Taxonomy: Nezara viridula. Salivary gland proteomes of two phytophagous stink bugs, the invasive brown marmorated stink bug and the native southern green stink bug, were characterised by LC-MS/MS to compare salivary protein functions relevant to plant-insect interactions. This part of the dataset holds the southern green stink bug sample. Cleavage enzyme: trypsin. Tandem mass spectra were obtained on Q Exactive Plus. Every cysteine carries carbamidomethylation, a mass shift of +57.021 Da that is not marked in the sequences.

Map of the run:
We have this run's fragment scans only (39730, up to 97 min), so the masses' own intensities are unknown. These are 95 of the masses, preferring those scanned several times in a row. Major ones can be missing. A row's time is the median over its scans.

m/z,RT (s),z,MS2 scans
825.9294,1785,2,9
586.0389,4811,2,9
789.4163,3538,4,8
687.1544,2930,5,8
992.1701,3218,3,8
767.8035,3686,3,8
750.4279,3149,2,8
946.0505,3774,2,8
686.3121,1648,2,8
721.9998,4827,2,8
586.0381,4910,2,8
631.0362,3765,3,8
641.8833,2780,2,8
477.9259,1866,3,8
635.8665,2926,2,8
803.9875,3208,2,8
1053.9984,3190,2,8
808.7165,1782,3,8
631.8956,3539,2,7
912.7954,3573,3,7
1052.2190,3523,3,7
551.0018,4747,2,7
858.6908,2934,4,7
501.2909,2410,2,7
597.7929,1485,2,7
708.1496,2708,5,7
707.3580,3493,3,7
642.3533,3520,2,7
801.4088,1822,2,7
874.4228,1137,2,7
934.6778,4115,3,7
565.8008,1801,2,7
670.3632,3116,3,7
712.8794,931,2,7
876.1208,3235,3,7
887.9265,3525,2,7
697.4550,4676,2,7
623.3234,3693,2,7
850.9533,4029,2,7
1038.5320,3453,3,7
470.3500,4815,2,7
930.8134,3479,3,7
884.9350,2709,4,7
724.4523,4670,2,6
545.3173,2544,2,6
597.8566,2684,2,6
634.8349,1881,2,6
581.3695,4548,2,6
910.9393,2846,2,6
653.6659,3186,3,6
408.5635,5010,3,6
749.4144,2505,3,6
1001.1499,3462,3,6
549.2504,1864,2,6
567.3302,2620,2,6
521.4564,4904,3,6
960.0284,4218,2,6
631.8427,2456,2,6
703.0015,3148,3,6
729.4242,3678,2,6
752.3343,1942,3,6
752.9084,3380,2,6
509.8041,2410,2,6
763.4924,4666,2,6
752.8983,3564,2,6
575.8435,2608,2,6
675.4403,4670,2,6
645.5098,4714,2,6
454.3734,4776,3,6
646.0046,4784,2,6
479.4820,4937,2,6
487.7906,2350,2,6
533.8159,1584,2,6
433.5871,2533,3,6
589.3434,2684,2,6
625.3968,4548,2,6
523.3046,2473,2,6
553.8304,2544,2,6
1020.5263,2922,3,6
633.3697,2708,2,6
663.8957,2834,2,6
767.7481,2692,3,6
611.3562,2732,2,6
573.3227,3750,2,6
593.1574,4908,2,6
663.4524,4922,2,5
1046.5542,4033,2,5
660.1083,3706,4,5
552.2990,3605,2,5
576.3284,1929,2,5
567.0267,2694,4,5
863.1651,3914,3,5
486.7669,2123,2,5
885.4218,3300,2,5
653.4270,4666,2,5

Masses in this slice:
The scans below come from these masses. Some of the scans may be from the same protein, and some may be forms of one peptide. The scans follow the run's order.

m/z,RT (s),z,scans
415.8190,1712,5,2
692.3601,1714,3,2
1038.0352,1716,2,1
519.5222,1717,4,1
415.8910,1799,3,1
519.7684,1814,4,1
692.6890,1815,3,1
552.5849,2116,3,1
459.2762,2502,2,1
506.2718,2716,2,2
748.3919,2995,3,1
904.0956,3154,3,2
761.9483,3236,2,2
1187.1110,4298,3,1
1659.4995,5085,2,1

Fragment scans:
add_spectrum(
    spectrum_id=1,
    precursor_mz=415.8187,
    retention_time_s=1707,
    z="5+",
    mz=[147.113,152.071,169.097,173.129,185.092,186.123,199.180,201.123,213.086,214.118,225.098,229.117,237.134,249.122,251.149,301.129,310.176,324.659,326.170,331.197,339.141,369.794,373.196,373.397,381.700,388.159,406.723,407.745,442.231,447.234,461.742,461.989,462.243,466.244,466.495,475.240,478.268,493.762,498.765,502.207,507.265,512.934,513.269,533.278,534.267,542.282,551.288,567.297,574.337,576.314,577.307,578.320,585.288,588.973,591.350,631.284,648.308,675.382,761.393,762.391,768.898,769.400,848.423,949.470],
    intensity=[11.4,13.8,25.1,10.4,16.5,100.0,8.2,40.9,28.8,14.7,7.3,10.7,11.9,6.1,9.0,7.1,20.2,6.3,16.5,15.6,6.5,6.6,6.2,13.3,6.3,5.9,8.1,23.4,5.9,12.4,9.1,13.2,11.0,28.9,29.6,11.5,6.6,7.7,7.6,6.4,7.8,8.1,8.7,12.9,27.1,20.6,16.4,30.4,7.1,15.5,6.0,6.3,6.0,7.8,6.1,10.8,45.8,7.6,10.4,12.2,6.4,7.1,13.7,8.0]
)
Marked peaks: 147.11 -> y1 | 186.12 -> a2 | 214.12 -> b2 | 310.18 -> y2 | 324.66 -> y5^2 | 326.17 -> internal PDI | 339.14 -> internal NSH | 373.20 -> y16^5 | 373.40 -> y16^5 13C | 388.16 -> internal SHY | 447.23 -> y3 | 475.24 -> y8^2 | 502.21 -> internal NSHY | 512.93 -> y13^3 | 513.27 -> y13^3 13C | 534.27 -> y4 | 576.31 -> internal PDILH | 585.29 -> y10-18^2 | 588.97 -> y15^3 | 631.28 -> y5-17 | 648.31 -> y5 | 675.38 -> internal PDILHV | 761.39 -> y6 | 768.90 -> y13^2 | 769.40 -> y13^2 13C | 848.42 -> y7 | 949.47 -> y8
ID: NVPDILHVHTTSINSHYK (prob. 0.99)

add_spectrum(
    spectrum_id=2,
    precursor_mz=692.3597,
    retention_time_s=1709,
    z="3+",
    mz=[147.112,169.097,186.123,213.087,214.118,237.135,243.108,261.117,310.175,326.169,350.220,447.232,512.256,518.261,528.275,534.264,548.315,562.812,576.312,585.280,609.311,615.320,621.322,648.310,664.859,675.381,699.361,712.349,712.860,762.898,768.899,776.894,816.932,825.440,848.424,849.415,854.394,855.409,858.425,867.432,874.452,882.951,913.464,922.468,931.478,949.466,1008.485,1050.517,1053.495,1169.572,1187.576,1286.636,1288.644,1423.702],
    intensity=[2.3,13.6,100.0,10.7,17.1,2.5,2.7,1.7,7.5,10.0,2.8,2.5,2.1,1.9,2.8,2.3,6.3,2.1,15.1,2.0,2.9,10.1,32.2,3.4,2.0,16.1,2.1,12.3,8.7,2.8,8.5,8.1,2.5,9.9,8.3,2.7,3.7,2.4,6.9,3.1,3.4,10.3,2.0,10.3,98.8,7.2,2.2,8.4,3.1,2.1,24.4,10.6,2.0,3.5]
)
Same neutral mass as scan 1, at another charge and at about the same time. The peaks in common include that scan's y1, y2, y3, y4, y5, y7, y8 and y13^2.
Marked peaks: 147.11 -> y1 | 186.12 -> a2 | 213.09 -> internal PD | 214.12 -> b2 | 237.14 -> internal HV | 310.18 -> y2 | 326.17 -> internal PDI | 350.22 -> internal LHV | 447.23 -> y3 | 534.26 -> y4 | 576.31 -> internal PDILH | 585.28 -> y10-18^2 | 621.32 -> y16^3 | 648.31 -> y5 | 675.38 -> internal PDILHV | 712.35 -> y12^2 | 762.90 -> b14-17^2 | 768.90 -> y13^2 | 816.93 -> y14-17^2 | 825.44 -> y14^2 | 848.42 -> y7 | 874.45 -> b16-18^2 | 882.95 -> y15^2 | 922.47 -> y16-18^2 | 931.48 -> y16^2 | 949.47 -> y8 | 1050.52 -> y9 | 1169.57 -> y10-18 | 1187.58 -> y10 | 1286.64 -> y11 | 1423.70 -> y12
ID: NVPDILHVHTTSINSHYK (prob. 0.99)

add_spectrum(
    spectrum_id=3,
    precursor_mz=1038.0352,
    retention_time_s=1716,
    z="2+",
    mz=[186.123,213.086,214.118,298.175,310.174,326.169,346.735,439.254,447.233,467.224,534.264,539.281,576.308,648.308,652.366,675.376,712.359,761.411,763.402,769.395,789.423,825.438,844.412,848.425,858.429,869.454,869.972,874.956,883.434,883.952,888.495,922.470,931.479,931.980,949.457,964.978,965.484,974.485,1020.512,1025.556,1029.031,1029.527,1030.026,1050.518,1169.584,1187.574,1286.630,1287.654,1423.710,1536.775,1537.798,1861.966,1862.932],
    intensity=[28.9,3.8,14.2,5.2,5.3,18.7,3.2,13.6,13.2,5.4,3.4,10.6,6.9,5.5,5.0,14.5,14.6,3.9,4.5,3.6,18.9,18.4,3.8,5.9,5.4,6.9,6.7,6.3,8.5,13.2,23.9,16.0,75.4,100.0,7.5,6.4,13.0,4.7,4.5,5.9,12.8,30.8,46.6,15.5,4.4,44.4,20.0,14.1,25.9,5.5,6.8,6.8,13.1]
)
Same neutral mass as scan 1, in a different charge state and at about the same time. Recurring here: that scan's b2, y2, y3, y4, y5, y7 and y8.
Marked peaks: 186.12 -> a2 | 213.09 -> internal PD | 214.12 -> b2 | 310.17 -> y2 | 326.17 -> internal PDI | 439.25 -> internal PDIL | 447.23 -> y3 | 534.26 -> y4 | 539.28 -> b5 | 576.31 -> internal PDILH | 648.31 -> y5 | 652.37 -> b6 | 675.38 -> internal PDILHV | 712.36 -> y12^2 | 789.42 -> b7 | 825.44 -> y14^2 | 848.43 -> y7 | 888.50 -> b8 | 922.47 -> y16-18^2 | 931.48 -> y16^2 | 931.98 -> y16^2 13C | 949.46 -> y8 | 964.98 -> b17^2 | 965.48 -> b17^2 13C | 1025.56 -> b9 | 1029.03 -> precursor-18^2 | 1029.53 -> precursor-17^2 | 1030.03 -> precursor-17^2 13C | 1050.52 -> y9 | 1169.58 -> y10-18 | 1187.57 -> y10 | 1286.63 -> y11 | 1423.71 -> y12 | 1536.78 -> y13 | 1861.97 -> y16
ID: NVPDILHVHTTSINSHYK (prob. 0.99)

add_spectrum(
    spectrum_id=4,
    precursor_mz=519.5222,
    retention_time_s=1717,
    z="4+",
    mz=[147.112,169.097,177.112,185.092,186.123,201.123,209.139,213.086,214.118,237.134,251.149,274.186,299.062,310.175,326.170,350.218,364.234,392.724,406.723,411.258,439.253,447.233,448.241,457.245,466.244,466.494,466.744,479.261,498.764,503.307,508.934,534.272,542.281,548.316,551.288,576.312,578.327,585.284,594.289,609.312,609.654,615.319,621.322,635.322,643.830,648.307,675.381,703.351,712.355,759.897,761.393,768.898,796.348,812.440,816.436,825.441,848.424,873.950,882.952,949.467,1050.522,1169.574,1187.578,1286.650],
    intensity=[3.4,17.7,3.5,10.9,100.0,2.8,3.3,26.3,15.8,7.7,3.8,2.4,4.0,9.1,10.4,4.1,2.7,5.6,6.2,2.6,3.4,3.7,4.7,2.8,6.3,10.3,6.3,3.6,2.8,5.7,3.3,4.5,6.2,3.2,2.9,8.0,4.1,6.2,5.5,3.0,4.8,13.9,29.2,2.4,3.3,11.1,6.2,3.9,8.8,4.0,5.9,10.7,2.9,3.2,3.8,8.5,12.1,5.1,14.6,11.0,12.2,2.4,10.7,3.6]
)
Same neutral mass as scan 2, at another charge and at about the same time. The peaks in common include scan 2's y9, y10, y11, y12^2, y13^2, y14^2, y15^2 and y16^3.
Marked peaks: 147.11 -> y1 | 185.09 -> internal PD-28 | 186.12 -> a2 | 201.12 -> internal SI | 209.14 -> internal HV-28 | 213.09 -> internal PD | 214.12 -> b2 | 237.13 -> internal HV | 251.15 -> internal LH | 310.18 -> y2 | 326.17 -> internal PDI | 350.22 -> internal LHV | 364.23 -> internal ILH | 439.25 -> internal PDIL | 447.23 -> y3 | 466.24 -> y16^4 | 466.49 -> y16^4 13C | 466.74 -> y16^4 13C2 | 479.26 -> internal DILH | 534.27 -> y4 | 576.31 -> internal PDILH | 585.28 -> y10-18^2 | 594.29 -> y10^2 | 621.32 -> y16^3 | 643.83 -> y11^2 | 648.31 -> y5 | 675.38 -> internal PDILHV | 703.35 -> y12-18^2 | 712.36 -> y12^2 | 759.90 -> y13-18^2 | 761.39 -> y6 | 768.90 -> y13^2 | 816.44 -> y14-18^2 | 825.44 -> y14^2 | 848.42 -> y7 | 873.95 -> y15-18^2 | 882.95 -> y15^2 | 949.47 -> y8 | 1050.52 -> y9 | 1169.57 -> y10-18 | 1187.58 -> y10 | 1286.65 -> y11
ID: NVPDILHVHTTSINSHYK (prob. 0.99)

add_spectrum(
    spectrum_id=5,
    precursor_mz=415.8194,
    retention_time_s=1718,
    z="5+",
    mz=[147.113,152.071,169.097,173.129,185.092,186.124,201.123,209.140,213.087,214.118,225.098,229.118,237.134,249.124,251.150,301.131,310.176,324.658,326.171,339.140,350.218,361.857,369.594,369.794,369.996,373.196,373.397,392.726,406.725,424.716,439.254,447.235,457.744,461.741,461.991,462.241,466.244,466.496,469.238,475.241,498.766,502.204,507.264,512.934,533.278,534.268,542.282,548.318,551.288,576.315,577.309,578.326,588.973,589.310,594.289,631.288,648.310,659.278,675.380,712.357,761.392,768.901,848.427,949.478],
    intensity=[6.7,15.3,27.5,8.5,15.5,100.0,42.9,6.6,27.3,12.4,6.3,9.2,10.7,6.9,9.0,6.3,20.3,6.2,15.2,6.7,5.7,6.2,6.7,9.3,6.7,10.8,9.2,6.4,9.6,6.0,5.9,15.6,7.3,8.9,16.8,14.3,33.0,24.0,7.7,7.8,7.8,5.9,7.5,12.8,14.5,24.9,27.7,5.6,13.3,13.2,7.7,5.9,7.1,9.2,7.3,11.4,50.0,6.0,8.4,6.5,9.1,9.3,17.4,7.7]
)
Same neutral mass as scan 4, at another charge and at about the same time. The peaks in common include that scan's y4, y5, y6, y7, y8, y10^2, y12^2 and y13^2.
Marked peaks: 147.11 -> y1 | 173.13 -> internal SI-28 | 185.09 -> internal PD-28 | 186.12 -> a2 | 201.12 -> internal SI | 209.14 -> internal HV-28 | 213.09 -> internal PD | 214.12 -> b2 | 225.10 -> internal SH | 229.12 -> internal DI | 237.13 -> internal HV | 251.15 -> internal LH | 301.13 -> internal HY | 310.18 -> y2 | 324.66 -> y5^2 | 326.17 -> internal PDI | 339.14 -> internal NSH | 350.22 -> internal LHV | 373.20 -> y16^5 | 373.40 -> y16^5 13C | 424.72 -> y7^2 | 439.25 -> internal PDIL | 447.24 -> y3 | 475.24 -> y8^2 | 502.20 -> internal NSHY | 512.93 -> y13^3 | 534.27 -> y4 | 576.32 -> internal PDILH | 588.97 -> y15^3 | 589.31 -> b16^3 | 594.29 -> y10^2 | 631.29 -> y5-17 | 648.31 -> y5 | 675.38 -> internal PDILHV | 712.36 -> y12^2 | 761.39 -> y6 | 768.90 -> y13^2 | 848.43 -> y7 | 949.48 -> y8
ID: NVPDILHVHTTSINSHYK (prob. 0.99)

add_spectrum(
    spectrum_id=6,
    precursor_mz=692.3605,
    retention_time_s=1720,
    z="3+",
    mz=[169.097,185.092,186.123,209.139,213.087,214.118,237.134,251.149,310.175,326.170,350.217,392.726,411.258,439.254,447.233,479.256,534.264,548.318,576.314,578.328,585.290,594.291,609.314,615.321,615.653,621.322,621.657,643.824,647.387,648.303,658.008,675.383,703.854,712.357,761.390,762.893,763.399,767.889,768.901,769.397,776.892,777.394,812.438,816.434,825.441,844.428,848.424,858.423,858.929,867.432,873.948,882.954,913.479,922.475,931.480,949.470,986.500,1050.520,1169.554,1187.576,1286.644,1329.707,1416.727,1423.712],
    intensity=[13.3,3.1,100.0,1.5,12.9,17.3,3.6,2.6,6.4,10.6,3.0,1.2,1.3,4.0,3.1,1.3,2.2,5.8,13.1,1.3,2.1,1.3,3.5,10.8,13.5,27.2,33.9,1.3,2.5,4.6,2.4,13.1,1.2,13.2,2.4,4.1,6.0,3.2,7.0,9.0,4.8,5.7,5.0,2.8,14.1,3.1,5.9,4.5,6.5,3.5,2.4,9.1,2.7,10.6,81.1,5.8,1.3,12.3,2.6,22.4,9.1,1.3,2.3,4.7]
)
Same neutral mass as scan 4, in a different charge state and at about the same time. Shared peaks include scan 4's y10^2, y11, y11^2, y12^2, y13^2, y14^2, y15^2 and y16^3.
Marked peaks: 185.09 -> internal PD-28 | 186.12 -> a2 | 209.14 -> internal HV-28 | 213.09 -> internal PD | 214.12 -> b2 | 237.13 -> internal HV | 251.15 -> internal LH | 310.18 -> y2 | 326.17 -> internal PDI | 350.22 -> internal LHV | 439.25 -> internal PDIL | 447.23 -> y3 | 534.26 -> y4 | 576.31 -> internal PDILH | 585.29 -> y10-18^2 | 594.29 -> y10^2 | 621.32 -> y16^3 | 621.66 -> y16^3 13C | 643.82 -> y11^2 | 648.30 -> y5 | 675.38 -> internal PDILHV | 712.36 -> y12^2 | 761.39 -> y6 | 762.89 -> b14-17^2 | 763.40 -> b14-17^2 13C | 768.90 -> y13^2 | 769.40 -> y13^2 13C | 816.43 -> y14-18^2 | 825.44 -> y14^2 | 848.42 -> y7 | 873.95 -> y15-18^2 | 882.95 -> y15^2 | 922.48 -> y16-18^2 | 931.48 -> y16^2 | 949.47 -> y8 | 1050.52 -> y9 | 1187.58 -> y10 | 1286.64 -> y11 | 1423.71 -> y12
ID: NVPDILHVHTTSINSHYK (prob. 0.99)

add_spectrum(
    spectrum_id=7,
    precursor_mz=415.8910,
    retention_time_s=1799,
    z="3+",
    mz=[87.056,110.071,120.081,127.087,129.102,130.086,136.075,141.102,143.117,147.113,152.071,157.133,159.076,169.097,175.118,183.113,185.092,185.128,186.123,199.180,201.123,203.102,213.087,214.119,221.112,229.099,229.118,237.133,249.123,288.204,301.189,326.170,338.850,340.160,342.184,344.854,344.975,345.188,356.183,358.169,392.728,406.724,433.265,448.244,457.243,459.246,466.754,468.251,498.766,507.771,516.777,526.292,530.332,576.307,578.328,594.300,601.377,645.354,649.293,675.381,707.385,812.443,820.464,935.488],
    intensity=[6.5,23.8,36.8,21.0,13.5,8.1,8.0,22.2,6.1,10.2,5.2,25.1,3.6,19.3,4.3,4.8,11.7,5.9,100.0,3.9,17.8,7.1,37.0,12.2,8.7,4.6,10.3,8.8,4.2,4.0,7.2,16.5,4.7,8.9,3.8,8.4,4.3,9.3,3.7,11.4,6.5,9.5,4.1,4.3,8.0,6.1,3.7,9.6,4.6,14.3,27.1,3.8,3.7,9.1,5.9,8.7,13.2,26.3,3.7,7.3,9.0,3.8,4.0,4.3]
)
Relative to scan 3, the neutral mass is about 829.40 Da lighter. Recurring here: scan 3's b2. Shifted by that mass, divided by the ion's charge: that scan's y9 to 221.11 (y2 here), y10 to 358.17 (y3 here), y12 to 594.30 (y5 here), y13 to 707.39 (y6 here), y16^2 to 516.78 (y9^2 here).
Marked peaks: 87.06 -> a1 | 110.07 -> imm H | 186.12 -> a2 | 203.10 -> y2-18 | 214.12 -> b2 | 221.11 -> y2 | 326.17 -> internal PDI | 340.16 -> y3-18 | 344.85 -> y9^3 | 345.19 -> y6-18^2 | 358.17 -> y3 | 457.24 -> y4 | 459.25 -> y8-18^2 | 468.25 -> y8^2 | 507.77 -> y9-18^2 | 516.78 -> y9^2 | 594.30 -> y5 | 675.38 -> internal PDILHV | 707.39 -> y6 | 820.46 -> y7 | 935.49 -> y8
ID: NVPDILHVHTT (prob. 0.99)

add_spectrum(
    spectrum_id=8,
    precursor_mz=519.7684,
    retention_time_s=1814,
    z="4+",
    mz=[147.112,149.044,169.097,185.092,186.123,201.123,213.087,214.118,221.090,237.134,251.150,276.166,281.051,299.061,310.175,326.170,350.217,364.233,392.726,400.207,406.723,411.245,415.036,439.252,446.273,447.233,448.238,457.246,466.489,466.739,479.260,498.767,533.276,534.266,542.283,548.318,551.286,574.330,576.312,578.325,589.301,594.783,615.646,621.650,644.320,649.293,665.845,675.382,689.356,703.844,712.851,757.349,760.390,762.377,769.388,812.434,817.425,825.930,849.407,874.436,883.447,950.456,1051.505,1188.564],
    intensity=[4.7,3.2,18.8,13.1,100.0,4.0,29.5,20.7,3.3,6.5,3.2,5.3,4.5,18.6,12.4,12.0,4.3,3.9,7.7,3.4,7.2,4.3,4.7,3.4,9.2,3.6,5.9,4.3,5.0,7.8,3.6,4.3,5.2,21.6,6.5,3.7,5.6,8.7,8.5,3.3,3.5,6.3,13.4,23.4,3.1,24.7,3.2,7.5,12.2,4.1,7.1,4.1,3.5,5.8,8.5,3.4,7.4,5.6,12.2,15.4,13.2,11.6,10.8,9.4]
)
Compared with scan 5, the neutral mass is about 0.98 Da heavier. Recurring here: that scan's b2, y1, y2, y3 and y4. Shifted by that mass, divided by the ion's charge: that scan's y5 to 649.29, y6 to 762.38, y7 to 849.41, y8 to 950.46, y10^2 to 594.78.
Marked peaks: 147.11 -> y1 | 185.09 -> internal PD-28 | 186.12 -> a2 | 201.12 -> internal SI | 213.09 -> internal PD | 214.12 -> b2 | 237.13 -> internal HV | 251.15 -> internal LH | 310.18 -> y2 | 326.17 -> internal PDI | 350.22 -> internal LHV | 364.23 -> internal ILH | 439.25 -> internal PDIL | 447.23 -> y3 | 466.49 -> y16^4 | 466.74 -> y16^4 13C | 479.26 -> internal DILH | 534.27 -> y4 | 576.31 -> internal PDILH | 589.30 -> y15^3 | 594.78 -> y10^2 | 621.65 -> y16^3 | 644.32 -> y11^2 | 649.29 -> y5 | 675.38 -> internal PDILHV | 703.84 -> y12-18^2 | 712.85 -> y12^2 | 760.39 -> y13-18^2 | 762.38 -> y6 | 769.39 -> y13^2 | 817.43 -> y14-17^2 | 825.93 -> y14^2 | 849.41 -> y7 | 874.44 -> y15-18^2 | 883.45 -> y15^2 | 950.46 -> y8 | 1051.51 -> y9 | 1188.56 -> y10
ID: NVPDILHVHTTSIN(deam)SHYK (prob. 0.99)

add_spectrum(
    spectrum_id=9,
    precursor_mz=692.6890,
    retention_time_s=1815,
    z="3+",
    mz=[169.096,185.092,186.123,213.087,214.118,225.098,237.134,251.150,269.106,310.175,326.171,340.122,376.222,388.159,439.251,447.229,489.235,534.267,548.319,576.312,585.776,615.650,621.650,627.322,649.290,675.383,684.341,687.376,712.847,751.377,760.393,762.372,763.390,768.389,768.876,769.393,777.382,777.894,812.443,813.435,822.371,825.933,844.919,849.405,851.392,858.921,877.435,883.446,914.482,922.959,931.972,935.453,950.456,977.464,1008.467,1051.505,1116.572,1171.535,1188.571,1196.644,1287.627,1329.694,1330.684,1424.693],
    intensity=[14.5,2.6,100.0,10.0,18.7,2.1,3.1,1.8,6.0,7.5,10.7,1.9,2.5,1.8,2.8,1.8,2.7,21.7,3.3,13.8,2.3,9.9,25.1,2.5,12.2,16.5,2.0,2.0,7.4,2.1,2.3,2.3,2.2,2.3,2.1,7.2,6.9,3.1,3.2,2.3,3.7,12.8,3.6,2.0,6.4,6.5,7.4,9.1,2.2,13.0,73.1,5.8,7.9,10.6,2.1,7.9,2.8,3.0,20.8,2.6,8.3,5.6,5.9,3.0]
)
The same neutral mass as scan 8, in a different charge state and at about the same time. Shared peaks include that scan's y8, y9, y10, y12^2, y13^2, y14^2, y15^2 and y16^3.
Marked peaks: 185.09 -> internal PD-28 | 186.12 -> a2 | 213.09 -> internal PD | 214.12 -> b2 | 225.10 -> internal SH | 237.13 -> internal HV | 251.15 -> internal LH | 310.18 -> y2 | 326.17 -> internal PDI | 340.12 -> internal N(deam)SH | 388.16 -> internal SHY | 439.25 -> internal PDIL | 447.23 -> y3 | 534.27 -> y4 | 576.31 -> internal PDILH | 585.78 -> y10-18^2 | 621.65 -> y16^3 | 649.29 -> y5 | 675.38 -> internal PDILHV | 712.85 -> y12^2 | 760.39 -> y13-18^2 | 762.37 -> y6 | 763.39 -> b14-17^2 | 769.39 -> y13^2 | 825.93 -> y14^2 | 849.41 -> y7 | 883.45 -> y15^2 | 922.96 -> y16-18^2 | 931.97 -> y16^2 | 950.46 -> y8 | 1051.51 -> y9 | 1171.54 -> y10-17 | 1188.57 -> y10 | 1287.63 -> y11 | 1424.69 -> y12
ID: NVPDILHVHTTSIN(deam)SHYK (prob. 0.99)

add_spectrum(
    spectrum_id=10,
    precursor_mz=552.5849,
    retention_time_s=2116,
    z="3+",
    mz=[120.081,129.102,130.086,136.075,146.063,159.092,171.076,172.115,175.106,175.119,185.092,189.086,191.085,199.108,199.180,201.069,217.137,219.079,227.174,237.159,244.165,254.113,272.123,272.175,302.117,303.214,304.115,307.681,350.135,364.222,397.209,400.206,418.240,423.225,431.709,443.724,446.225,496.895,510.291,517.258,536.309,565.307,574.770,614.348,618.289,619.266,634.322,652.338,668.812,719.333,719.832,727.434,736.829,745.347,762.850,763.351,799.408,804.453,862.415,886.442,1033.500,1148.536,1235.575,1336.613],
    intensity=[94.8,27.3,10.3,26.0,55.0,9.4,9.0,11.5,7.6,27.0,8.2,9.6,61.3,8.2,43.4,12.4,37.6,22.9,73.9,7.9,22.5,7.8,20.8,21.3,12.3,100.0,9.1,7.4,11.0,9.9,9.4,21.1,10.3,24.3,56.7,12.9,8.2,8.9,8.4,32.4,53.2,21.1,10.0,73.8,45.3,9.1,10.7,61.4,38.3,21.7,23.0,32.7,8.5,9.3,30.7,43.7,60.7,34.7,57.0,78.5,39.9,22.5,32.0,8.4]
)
Marked peaks: 120.08 -> imm F | 171.08 -> internal ST-18 | 175.12 -> y1 | 189.09 -> internal ST | 191.09 -> a2 | 201.07 -> b2-18 | 219.08 -> b2 | 302.12 -> b3-18 | 303.21 -> y2 | 304.12 -> internal TSD | 350.14 -> internal SDF | 400.21 -> y6^2 | 418.24 -> y3 | 443.72 -> y7^2 | 517.26 -> y8^2 | 565.31 -> y4 | 574.77 -> y9^2 | 618.29 -> y10^2 | 652.34 -> y5 | 668.81 -> y11^2 | 719.33 -> y12^2 | 719.83 -> y12^2 13C | 762.85 -> y13^2 | 763.35 -> y13^2 13C | 799.41 -> y6 | 886.44 -> y7 | 1033.50 -> y8 | 1148.54 -> y9 | 1235.58 -> y10 | 1336.61 -> y11
ID: MSTTSDFSFSFDKR (prob. 0.99)

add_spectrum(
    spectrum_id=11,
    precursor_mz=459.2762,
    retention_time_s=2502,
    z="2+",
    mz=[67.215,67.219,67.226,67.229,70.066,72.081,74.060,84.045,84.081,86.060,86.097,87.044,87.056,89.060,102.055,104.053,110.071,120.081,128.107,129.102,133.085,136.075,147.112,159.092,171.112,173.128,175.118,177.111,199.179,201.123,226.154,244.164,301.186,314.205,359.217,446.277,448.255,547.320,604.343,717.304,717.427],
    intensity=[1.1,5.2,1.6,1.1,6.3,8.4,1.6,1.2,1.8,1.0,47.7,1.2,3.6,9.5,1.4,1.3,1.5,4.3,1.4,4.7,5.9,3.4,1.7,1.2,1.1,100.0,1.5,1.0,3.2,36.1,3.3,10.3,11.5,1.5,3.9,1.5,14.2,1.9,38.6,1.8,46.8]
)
Marked peaks: 70.07 -> imm P | 72.08 -> imm V | 84.08 -> imm K-17 | 86.10 -> imm L/I | 120.08 -> imm F | 129.10 -> y1-18 | 147.11 -> y1 | 171.11 -> internal LG | 173.13 -> a2 | 201.12 -> b2 | 226.15 -> y2-18 | 244.16 -> y2 | 301.19 -> y3 | 314.21 -> b3 | 359.22 -> y7^2 | 448.26 -> y4 | 547.32 -> y5 | 604.34 -> y6 | 717.43 -> y7
ID: SLLGVFGPK (prob. 0.99)

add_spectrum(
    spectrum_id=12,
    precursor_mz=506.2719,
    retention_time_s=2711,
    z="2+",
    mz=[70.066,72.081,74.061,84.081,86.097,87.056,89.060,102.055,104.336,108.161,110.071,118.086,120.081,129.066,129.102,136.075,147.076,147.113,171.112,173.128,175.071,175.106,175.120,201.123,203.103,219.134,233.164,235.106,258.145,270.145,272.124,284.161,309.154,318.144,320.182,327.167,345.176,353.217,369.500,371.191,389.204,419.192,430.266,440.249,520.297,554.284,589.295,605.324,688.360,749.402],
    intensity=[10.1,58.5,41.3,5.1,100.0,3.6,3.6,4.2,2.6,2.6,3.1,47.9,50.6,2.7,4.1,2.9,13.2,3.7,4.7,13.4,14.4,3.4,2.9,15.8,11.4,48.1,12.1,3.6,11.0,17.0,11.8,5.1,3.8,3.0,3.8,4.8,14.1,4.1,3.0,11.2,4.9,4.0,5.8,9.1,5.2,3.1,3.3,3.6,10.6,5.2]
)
Marked peaks: 72.08 -> imm V | 74.06 -> imm T | 86.10 -> imm L/I | 118.09 -> y1 | 120.08 -> imm F | 147.08 -> a2 | 171.11 -> internal IG | 175.07 -> b2 | 175.11 -> internal TT-28 | 201.12 -> y2-18 | 203.10 -> internal TT | 219.13 -> y2 | 235.11 -> internal FS | 258.15 -> internal SIG | 270.15 -> b3-18 | 320.18 -> y3 | 327.17 -> b4-18 | 345.18 -> b4 | 389.20 -> y4-18 | 440.25 -> b5-18 | 554.28 -> y5 | 605.32 -> b6
ID: SSIGLFSTTV (prob. 0.99)

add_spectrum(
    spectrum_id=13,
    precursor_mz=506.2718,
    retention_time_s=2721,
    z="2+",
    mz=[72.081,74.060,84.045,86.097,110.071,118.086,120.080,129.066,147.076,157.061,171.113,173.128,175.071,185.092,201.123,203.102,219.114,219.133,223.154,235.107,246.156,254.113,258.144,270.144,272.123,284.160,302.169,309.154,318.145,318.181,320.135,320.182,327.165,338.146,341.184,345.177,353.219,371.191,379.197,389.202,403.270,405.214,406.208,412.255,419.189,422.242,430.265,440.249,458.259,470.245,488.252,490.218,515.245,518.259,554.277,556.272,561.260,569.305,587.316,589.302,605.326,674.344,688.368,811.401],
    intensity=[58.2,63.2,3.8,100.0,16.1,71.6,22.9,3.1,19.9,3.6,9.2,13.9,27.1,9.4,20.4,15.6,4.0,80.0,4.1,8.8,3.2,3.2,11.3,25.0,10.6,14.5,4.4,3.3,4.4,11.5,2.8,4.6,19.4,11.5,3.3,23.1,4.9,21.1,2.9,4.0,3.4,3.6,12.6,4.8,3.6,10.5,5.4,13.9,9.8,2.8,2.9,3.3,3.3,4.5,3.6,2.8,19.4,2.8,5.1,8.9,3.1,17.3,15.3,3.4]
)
Same precursor as scan 12 and at about the same time. Shared peaks include that scan's b2, b4, b6, y1, y2, y3 and y5.
Marked peaks: 72.08 -> imm V | 74.06 -> imm T | 86.10 -> imm L/I | 118.09 -> y1 | 120.08 -> imm F | 147.08 -> a2 | 157.06 -> b2-18 | 171.11 -> internal IG | 175.07 -> b2 | 185.09 -> internal TT-18 | 201.12 -> y2-18 | 203.10 -> internal TT | 219.13 -> y2 | 235.11 -> internal FS | 258.14 -> internal SIG | 270.14 -> b3-18 | 302.17 -> y3-18 | 318.18 -> internal GLF | 320.18 -> y3 | 327.17 -> b4-18 | 345.18 -> b4 | 389.20 -> y4-18 | 405.21 -> internal GLFS | 430.27 -> a5 | 440.25 -> b5-18 | 458.26 -> b5 | 554.28 -> y5 | 587.32 -> b6-18 | 605.33 -> b6 | 674.34 -> b7-18
ID: SSIGLFSTTV (prob. 0.99)

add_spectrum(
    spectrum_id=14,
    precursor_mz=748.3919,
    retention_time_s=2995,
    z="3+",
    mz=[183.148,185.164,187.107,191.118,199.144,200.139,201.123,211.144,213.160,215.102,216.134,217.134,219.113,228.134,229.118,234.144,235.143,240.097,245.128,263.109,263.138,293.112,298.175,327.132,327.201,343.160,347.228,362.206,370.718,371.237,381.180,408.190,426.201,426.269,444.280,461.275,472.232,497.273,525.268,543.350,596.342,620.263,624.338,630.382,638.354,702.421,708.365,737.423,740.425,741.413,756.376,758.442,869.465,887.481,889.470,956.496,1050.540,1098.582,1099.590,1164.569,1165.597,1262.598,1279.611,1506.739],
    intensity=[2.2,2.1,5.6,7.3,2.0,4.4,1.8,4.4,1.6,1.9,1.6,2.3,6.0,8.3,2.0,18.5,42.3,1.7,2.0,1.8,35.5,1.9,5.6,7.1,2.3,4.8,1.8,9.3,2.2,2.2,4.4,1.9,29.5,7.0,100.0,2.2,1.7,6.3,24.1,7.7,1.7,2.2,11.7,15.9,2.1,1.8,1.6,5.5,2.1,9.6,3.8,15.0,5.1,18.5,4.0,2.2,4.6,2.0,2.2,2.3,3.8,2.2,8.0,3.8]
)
Marked peaks: 183.15 -> internal PL-28 | 185.16 -> internal VI-28 | 187.11 -> internal SV | 199.14 -> internal VV | 200.14 -> internal IN-28 | 201.12 -> internal LS | 211.14 -> internal PL | 213.16 -> internal VI | 216.13 -> y2-18 | 228.13 -> internal IN | 229.12 -> internal LD | 234.14 -> y2 | 235.14 -> a2 | 245.13 -> b2-18 | 263.14 -> b2 | 293.11 -> internal YE | 298.18 -> internal PLS | 327.13 -> internal YY | 327.20 -> internal VIN | 343.16 -> internal NLD | 347.23 -> y3 | 362.21 -> internal YVV | 370.72 -> y7-18^2 | 408.19 -> b3-18 | 426.20 -> b3 | 426.27 -> y4-18 | 444.28 -> y4 | 497.27 -> a4 | 525.27 -> b4 | 543.35 -> y5 | 596.34 -> a5 | 624.34 -> b5 | 630.38 -> y6 | 737.42 -> b6 | 740.43 -> y7-18 | 741.41 -> y7-17 | 758.44 -> y7 | 869.47 -> y8-18 | 887.48 -> y8 | 1050.54 -> y9 | 1262.60 -> y11-17 | 1279.61 -> y11 | 1506.74 -> y13
ID: VYYVVINLDNYEQSVPLSK (prob. 0.99)

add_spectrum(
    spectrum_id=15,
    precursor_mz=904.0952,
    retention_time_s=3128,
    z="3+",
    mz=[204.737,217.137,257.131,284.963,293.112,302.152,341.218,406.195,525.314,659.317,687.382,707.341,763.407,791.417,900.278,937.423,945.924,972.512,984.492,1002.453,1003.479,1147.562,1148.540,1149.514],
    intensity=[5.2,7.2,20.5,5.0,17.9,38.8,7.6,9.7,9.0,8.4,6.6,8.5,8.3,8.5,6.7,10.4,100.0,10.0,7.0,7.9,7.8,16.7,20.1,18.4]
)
Marked peaks: 293.11 -> internal YE | 302.15 -> b3 | 406.20 -> internal IYE | 525.31 -> y4 | 707.34 -> b6 | 937.42 -> y16-17^2 | 945.92 -> y16^2 | 984.49 -> y8 | 1147.56 -> y9
ID: GLMIYEIPSDGNCLYCAIDHQLK (prob. 0.90)

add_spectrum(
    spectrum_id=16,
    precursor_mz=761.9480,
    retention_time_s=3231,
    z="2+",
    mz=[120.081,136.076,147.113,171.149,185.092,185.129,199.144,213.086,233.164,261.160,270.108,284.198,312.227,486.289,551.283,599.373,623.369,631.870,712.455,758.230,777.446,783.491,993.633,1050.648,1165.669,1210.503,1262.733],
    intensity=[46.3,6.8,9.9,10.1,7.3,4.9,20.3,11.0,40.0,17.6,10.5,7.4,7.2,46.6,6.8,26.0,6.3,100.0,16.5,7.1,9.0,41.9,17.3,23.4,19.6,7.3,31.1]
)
Marked peaks: 120.08 -> imm F | 147.11 -> y1 | 185.09 -> internal PD-28 | 185.13 -> internal IA | 213.09 -> internal PD | 233.16 -> a2 | 261.16 -> b2 | 270.11 -> internal PDG | 486.29 -> y4 | 551.28 -> internal PDGPIA | 599.37 -> y5 | 631.87 -> y12^2 | 712.46 -> y6 | 783.49 -> y7 | 993.63 -> y9 | 1050.65 -> y10 | 1165.67 -> y11 | 1262.73 -> y12
ID: FLPDGPIAILPLEK (prob. 0.99)

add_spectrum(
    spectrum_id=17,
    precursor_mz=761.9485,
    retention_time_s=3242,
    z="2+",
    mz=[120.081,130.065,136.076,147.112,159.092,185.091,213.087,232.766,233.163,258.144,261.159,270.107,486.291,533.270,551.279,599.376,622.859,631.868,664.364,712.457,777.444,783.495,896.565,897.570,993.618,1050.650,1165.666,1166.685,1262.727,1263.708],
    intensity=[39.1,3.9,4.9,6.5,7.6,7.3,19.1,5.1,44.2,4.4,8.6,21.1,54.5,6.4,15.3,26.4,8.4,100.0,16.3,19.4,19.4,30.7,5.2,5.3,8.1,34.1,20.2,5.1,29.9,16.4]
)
The same precursor as scan 16 and at about the same time. Shared peaks include that scan's y5, y6, y7, y9, y10, y11, y12 and y12^2.
Marked peaks: 120.08 -> imm F | 147.11 -> y1 | 185.09 -> internal PD-28 | 213.09 -> internal PD | 233.16 -> a2 | 258.14 -> y2-18 | 261.16 -> b2 | 270.11 -> internal PDG | 486.29 -> y4 | 551.28 -> internal PDGPIA | 599.38 -> y5 | 622.86 -> y12-18^2 | 631.87 -> y12^2 | 712.46 -> y6 | 783.50 -> y7 | 896.57 -> y8 | 897.57 -> y8 13C | 993.62 -> y9 | 1050.65 -> y10 | 1165.67 -> y11 | 1262.73 -> y12
ID: FLPDGPIAILPLEK (prob. 0.99)

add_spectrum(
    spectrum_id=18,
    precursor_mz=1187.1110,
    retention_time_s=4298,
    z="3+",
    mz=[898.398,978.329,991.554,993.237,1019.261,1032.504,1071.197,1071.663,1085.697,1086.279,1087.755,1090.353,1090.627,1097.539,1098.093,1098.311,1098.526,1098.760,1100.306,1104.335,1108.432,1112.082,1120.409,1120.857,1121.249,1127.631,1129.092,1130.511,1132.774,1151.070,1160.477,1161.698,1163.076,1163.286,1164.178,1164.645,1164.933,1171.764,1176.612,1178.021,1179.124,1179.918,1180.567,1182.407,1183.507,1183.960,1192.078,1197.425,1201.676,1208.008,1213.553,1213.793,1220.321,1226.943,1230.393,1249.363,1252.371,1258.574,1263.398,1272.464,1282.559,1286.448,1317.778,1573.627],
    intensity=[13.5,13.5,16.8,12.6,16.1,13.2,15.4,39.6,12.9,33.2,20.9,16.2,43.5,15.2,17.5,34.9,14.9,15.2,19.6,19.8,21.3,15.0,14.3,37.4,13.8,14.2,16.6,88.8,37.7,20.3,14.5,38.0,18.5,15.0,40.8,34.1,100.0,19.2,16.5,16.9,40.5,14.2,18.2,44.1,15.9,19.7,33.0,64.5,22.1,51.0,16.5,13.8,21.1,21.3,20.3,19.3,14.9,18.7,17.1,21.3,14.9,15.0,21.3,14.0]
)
Marked peaks: none made
ID: no peptide assigned

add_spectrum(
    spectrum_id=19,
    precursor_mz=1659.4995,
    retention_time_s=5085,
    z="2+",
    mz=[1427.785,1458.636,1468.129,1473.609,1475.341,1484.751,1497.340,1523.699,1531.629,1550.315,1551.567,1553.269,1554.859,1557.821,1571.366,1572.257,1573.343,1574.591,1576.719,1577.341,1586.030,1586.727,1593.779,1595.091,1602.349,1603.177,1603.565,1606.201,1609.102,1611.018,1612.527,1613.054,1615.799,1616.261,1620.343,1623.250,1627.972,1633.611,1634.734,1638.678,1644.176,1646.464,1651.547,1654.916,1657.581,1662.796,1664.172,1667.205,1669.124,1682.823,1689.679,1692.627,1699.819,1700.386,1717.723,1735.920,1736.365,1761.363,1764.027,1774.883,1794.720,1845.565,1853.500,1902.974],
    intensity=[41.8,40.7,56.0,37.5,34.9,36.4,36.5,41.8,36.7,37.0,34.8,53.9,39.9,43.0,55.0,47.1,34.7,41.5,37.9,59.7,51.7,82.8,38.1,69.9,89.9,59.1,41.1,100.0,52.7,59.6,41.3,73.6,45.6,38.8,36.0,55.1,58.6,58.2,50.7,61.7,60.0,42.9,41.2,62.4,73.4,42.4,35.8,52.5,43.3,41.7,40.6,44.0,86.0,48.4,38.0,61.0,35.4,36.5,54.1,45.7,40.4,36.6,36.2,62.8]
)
Marked peaks: none made
ID: not identified

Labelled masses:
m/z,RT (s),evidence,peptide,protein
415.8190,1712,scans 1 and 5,NVPDILHVHTTSINSHYK,alpha-glucosidase (A0A9P0MRX4)
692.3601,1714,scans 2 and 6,NVPDILHVHTTSINSHYK,alpha-glucosidase (A0A9P0MRX4)
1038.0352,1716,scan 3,NVPDILHVHTTSINSHYK,alpha-glucosidase (A0A9P0MRX4)
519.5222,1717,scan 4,NVPDILHVHTTSINSHYK,alpha-glucosidase (A0A9P0MRX4)
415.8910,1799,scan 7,NVPDILHVHTT,alpha-glucosidase (A0A9P0MRX4)
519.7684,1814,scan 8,NVPDILHVHTTSIN(deam)SHYK,alpha-glucosidase (A0A9P0MRX4)
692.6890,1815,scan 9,NVPDILHVHTTSIN(deam)SHYK,alpha-glucosidase (A0A9P0MRX4)
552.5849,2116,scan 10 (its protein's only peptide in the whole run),MSTTSDFSFSFDKR,Neuropeptide (A0A9P0MWE5) (rests on one peptide)
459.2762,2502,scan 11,SLLGVFGPK,coq6
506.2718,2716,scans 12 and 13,SSIGLFSTTV,alpha-glucosidase (A0A9P0MRX4)
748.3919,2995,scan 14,VYYVVINLDNYEQSVPLSK,alpha-glucosidase (A0A9P0MRX4)
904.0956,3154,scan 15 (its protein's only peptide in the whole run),GLMIYEIPSDGNCLYCAIDHQLK,OTU domain-containing protein (A0A9P0H5I5) (rests on one peptide)
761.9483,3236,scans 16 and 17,FLPDGPIAILPLEK,coq6
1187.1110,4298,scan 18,not assigned,-
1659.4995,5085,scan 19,not assigned,-

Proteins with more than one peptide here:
- Scans 1, 2, 3, 4, 5, 6, 7, 8, 9, 12, 13 and 14: 4 peptides of alpha-glucosidase (NEZAVI_LOCUS11507, A0A9P0MRX4). These scans cover residues 497-515, 519-536 and 553-562 of its 562 residues.
- Scans 11, 16 and 17: 2 peptides of Ubiquinone biosynthesis monooxygenase COQ6, mitochondrial (coq6, A0A9P0HKD4). These scans cover residues 228-241 and 293-301 of its 444 residues.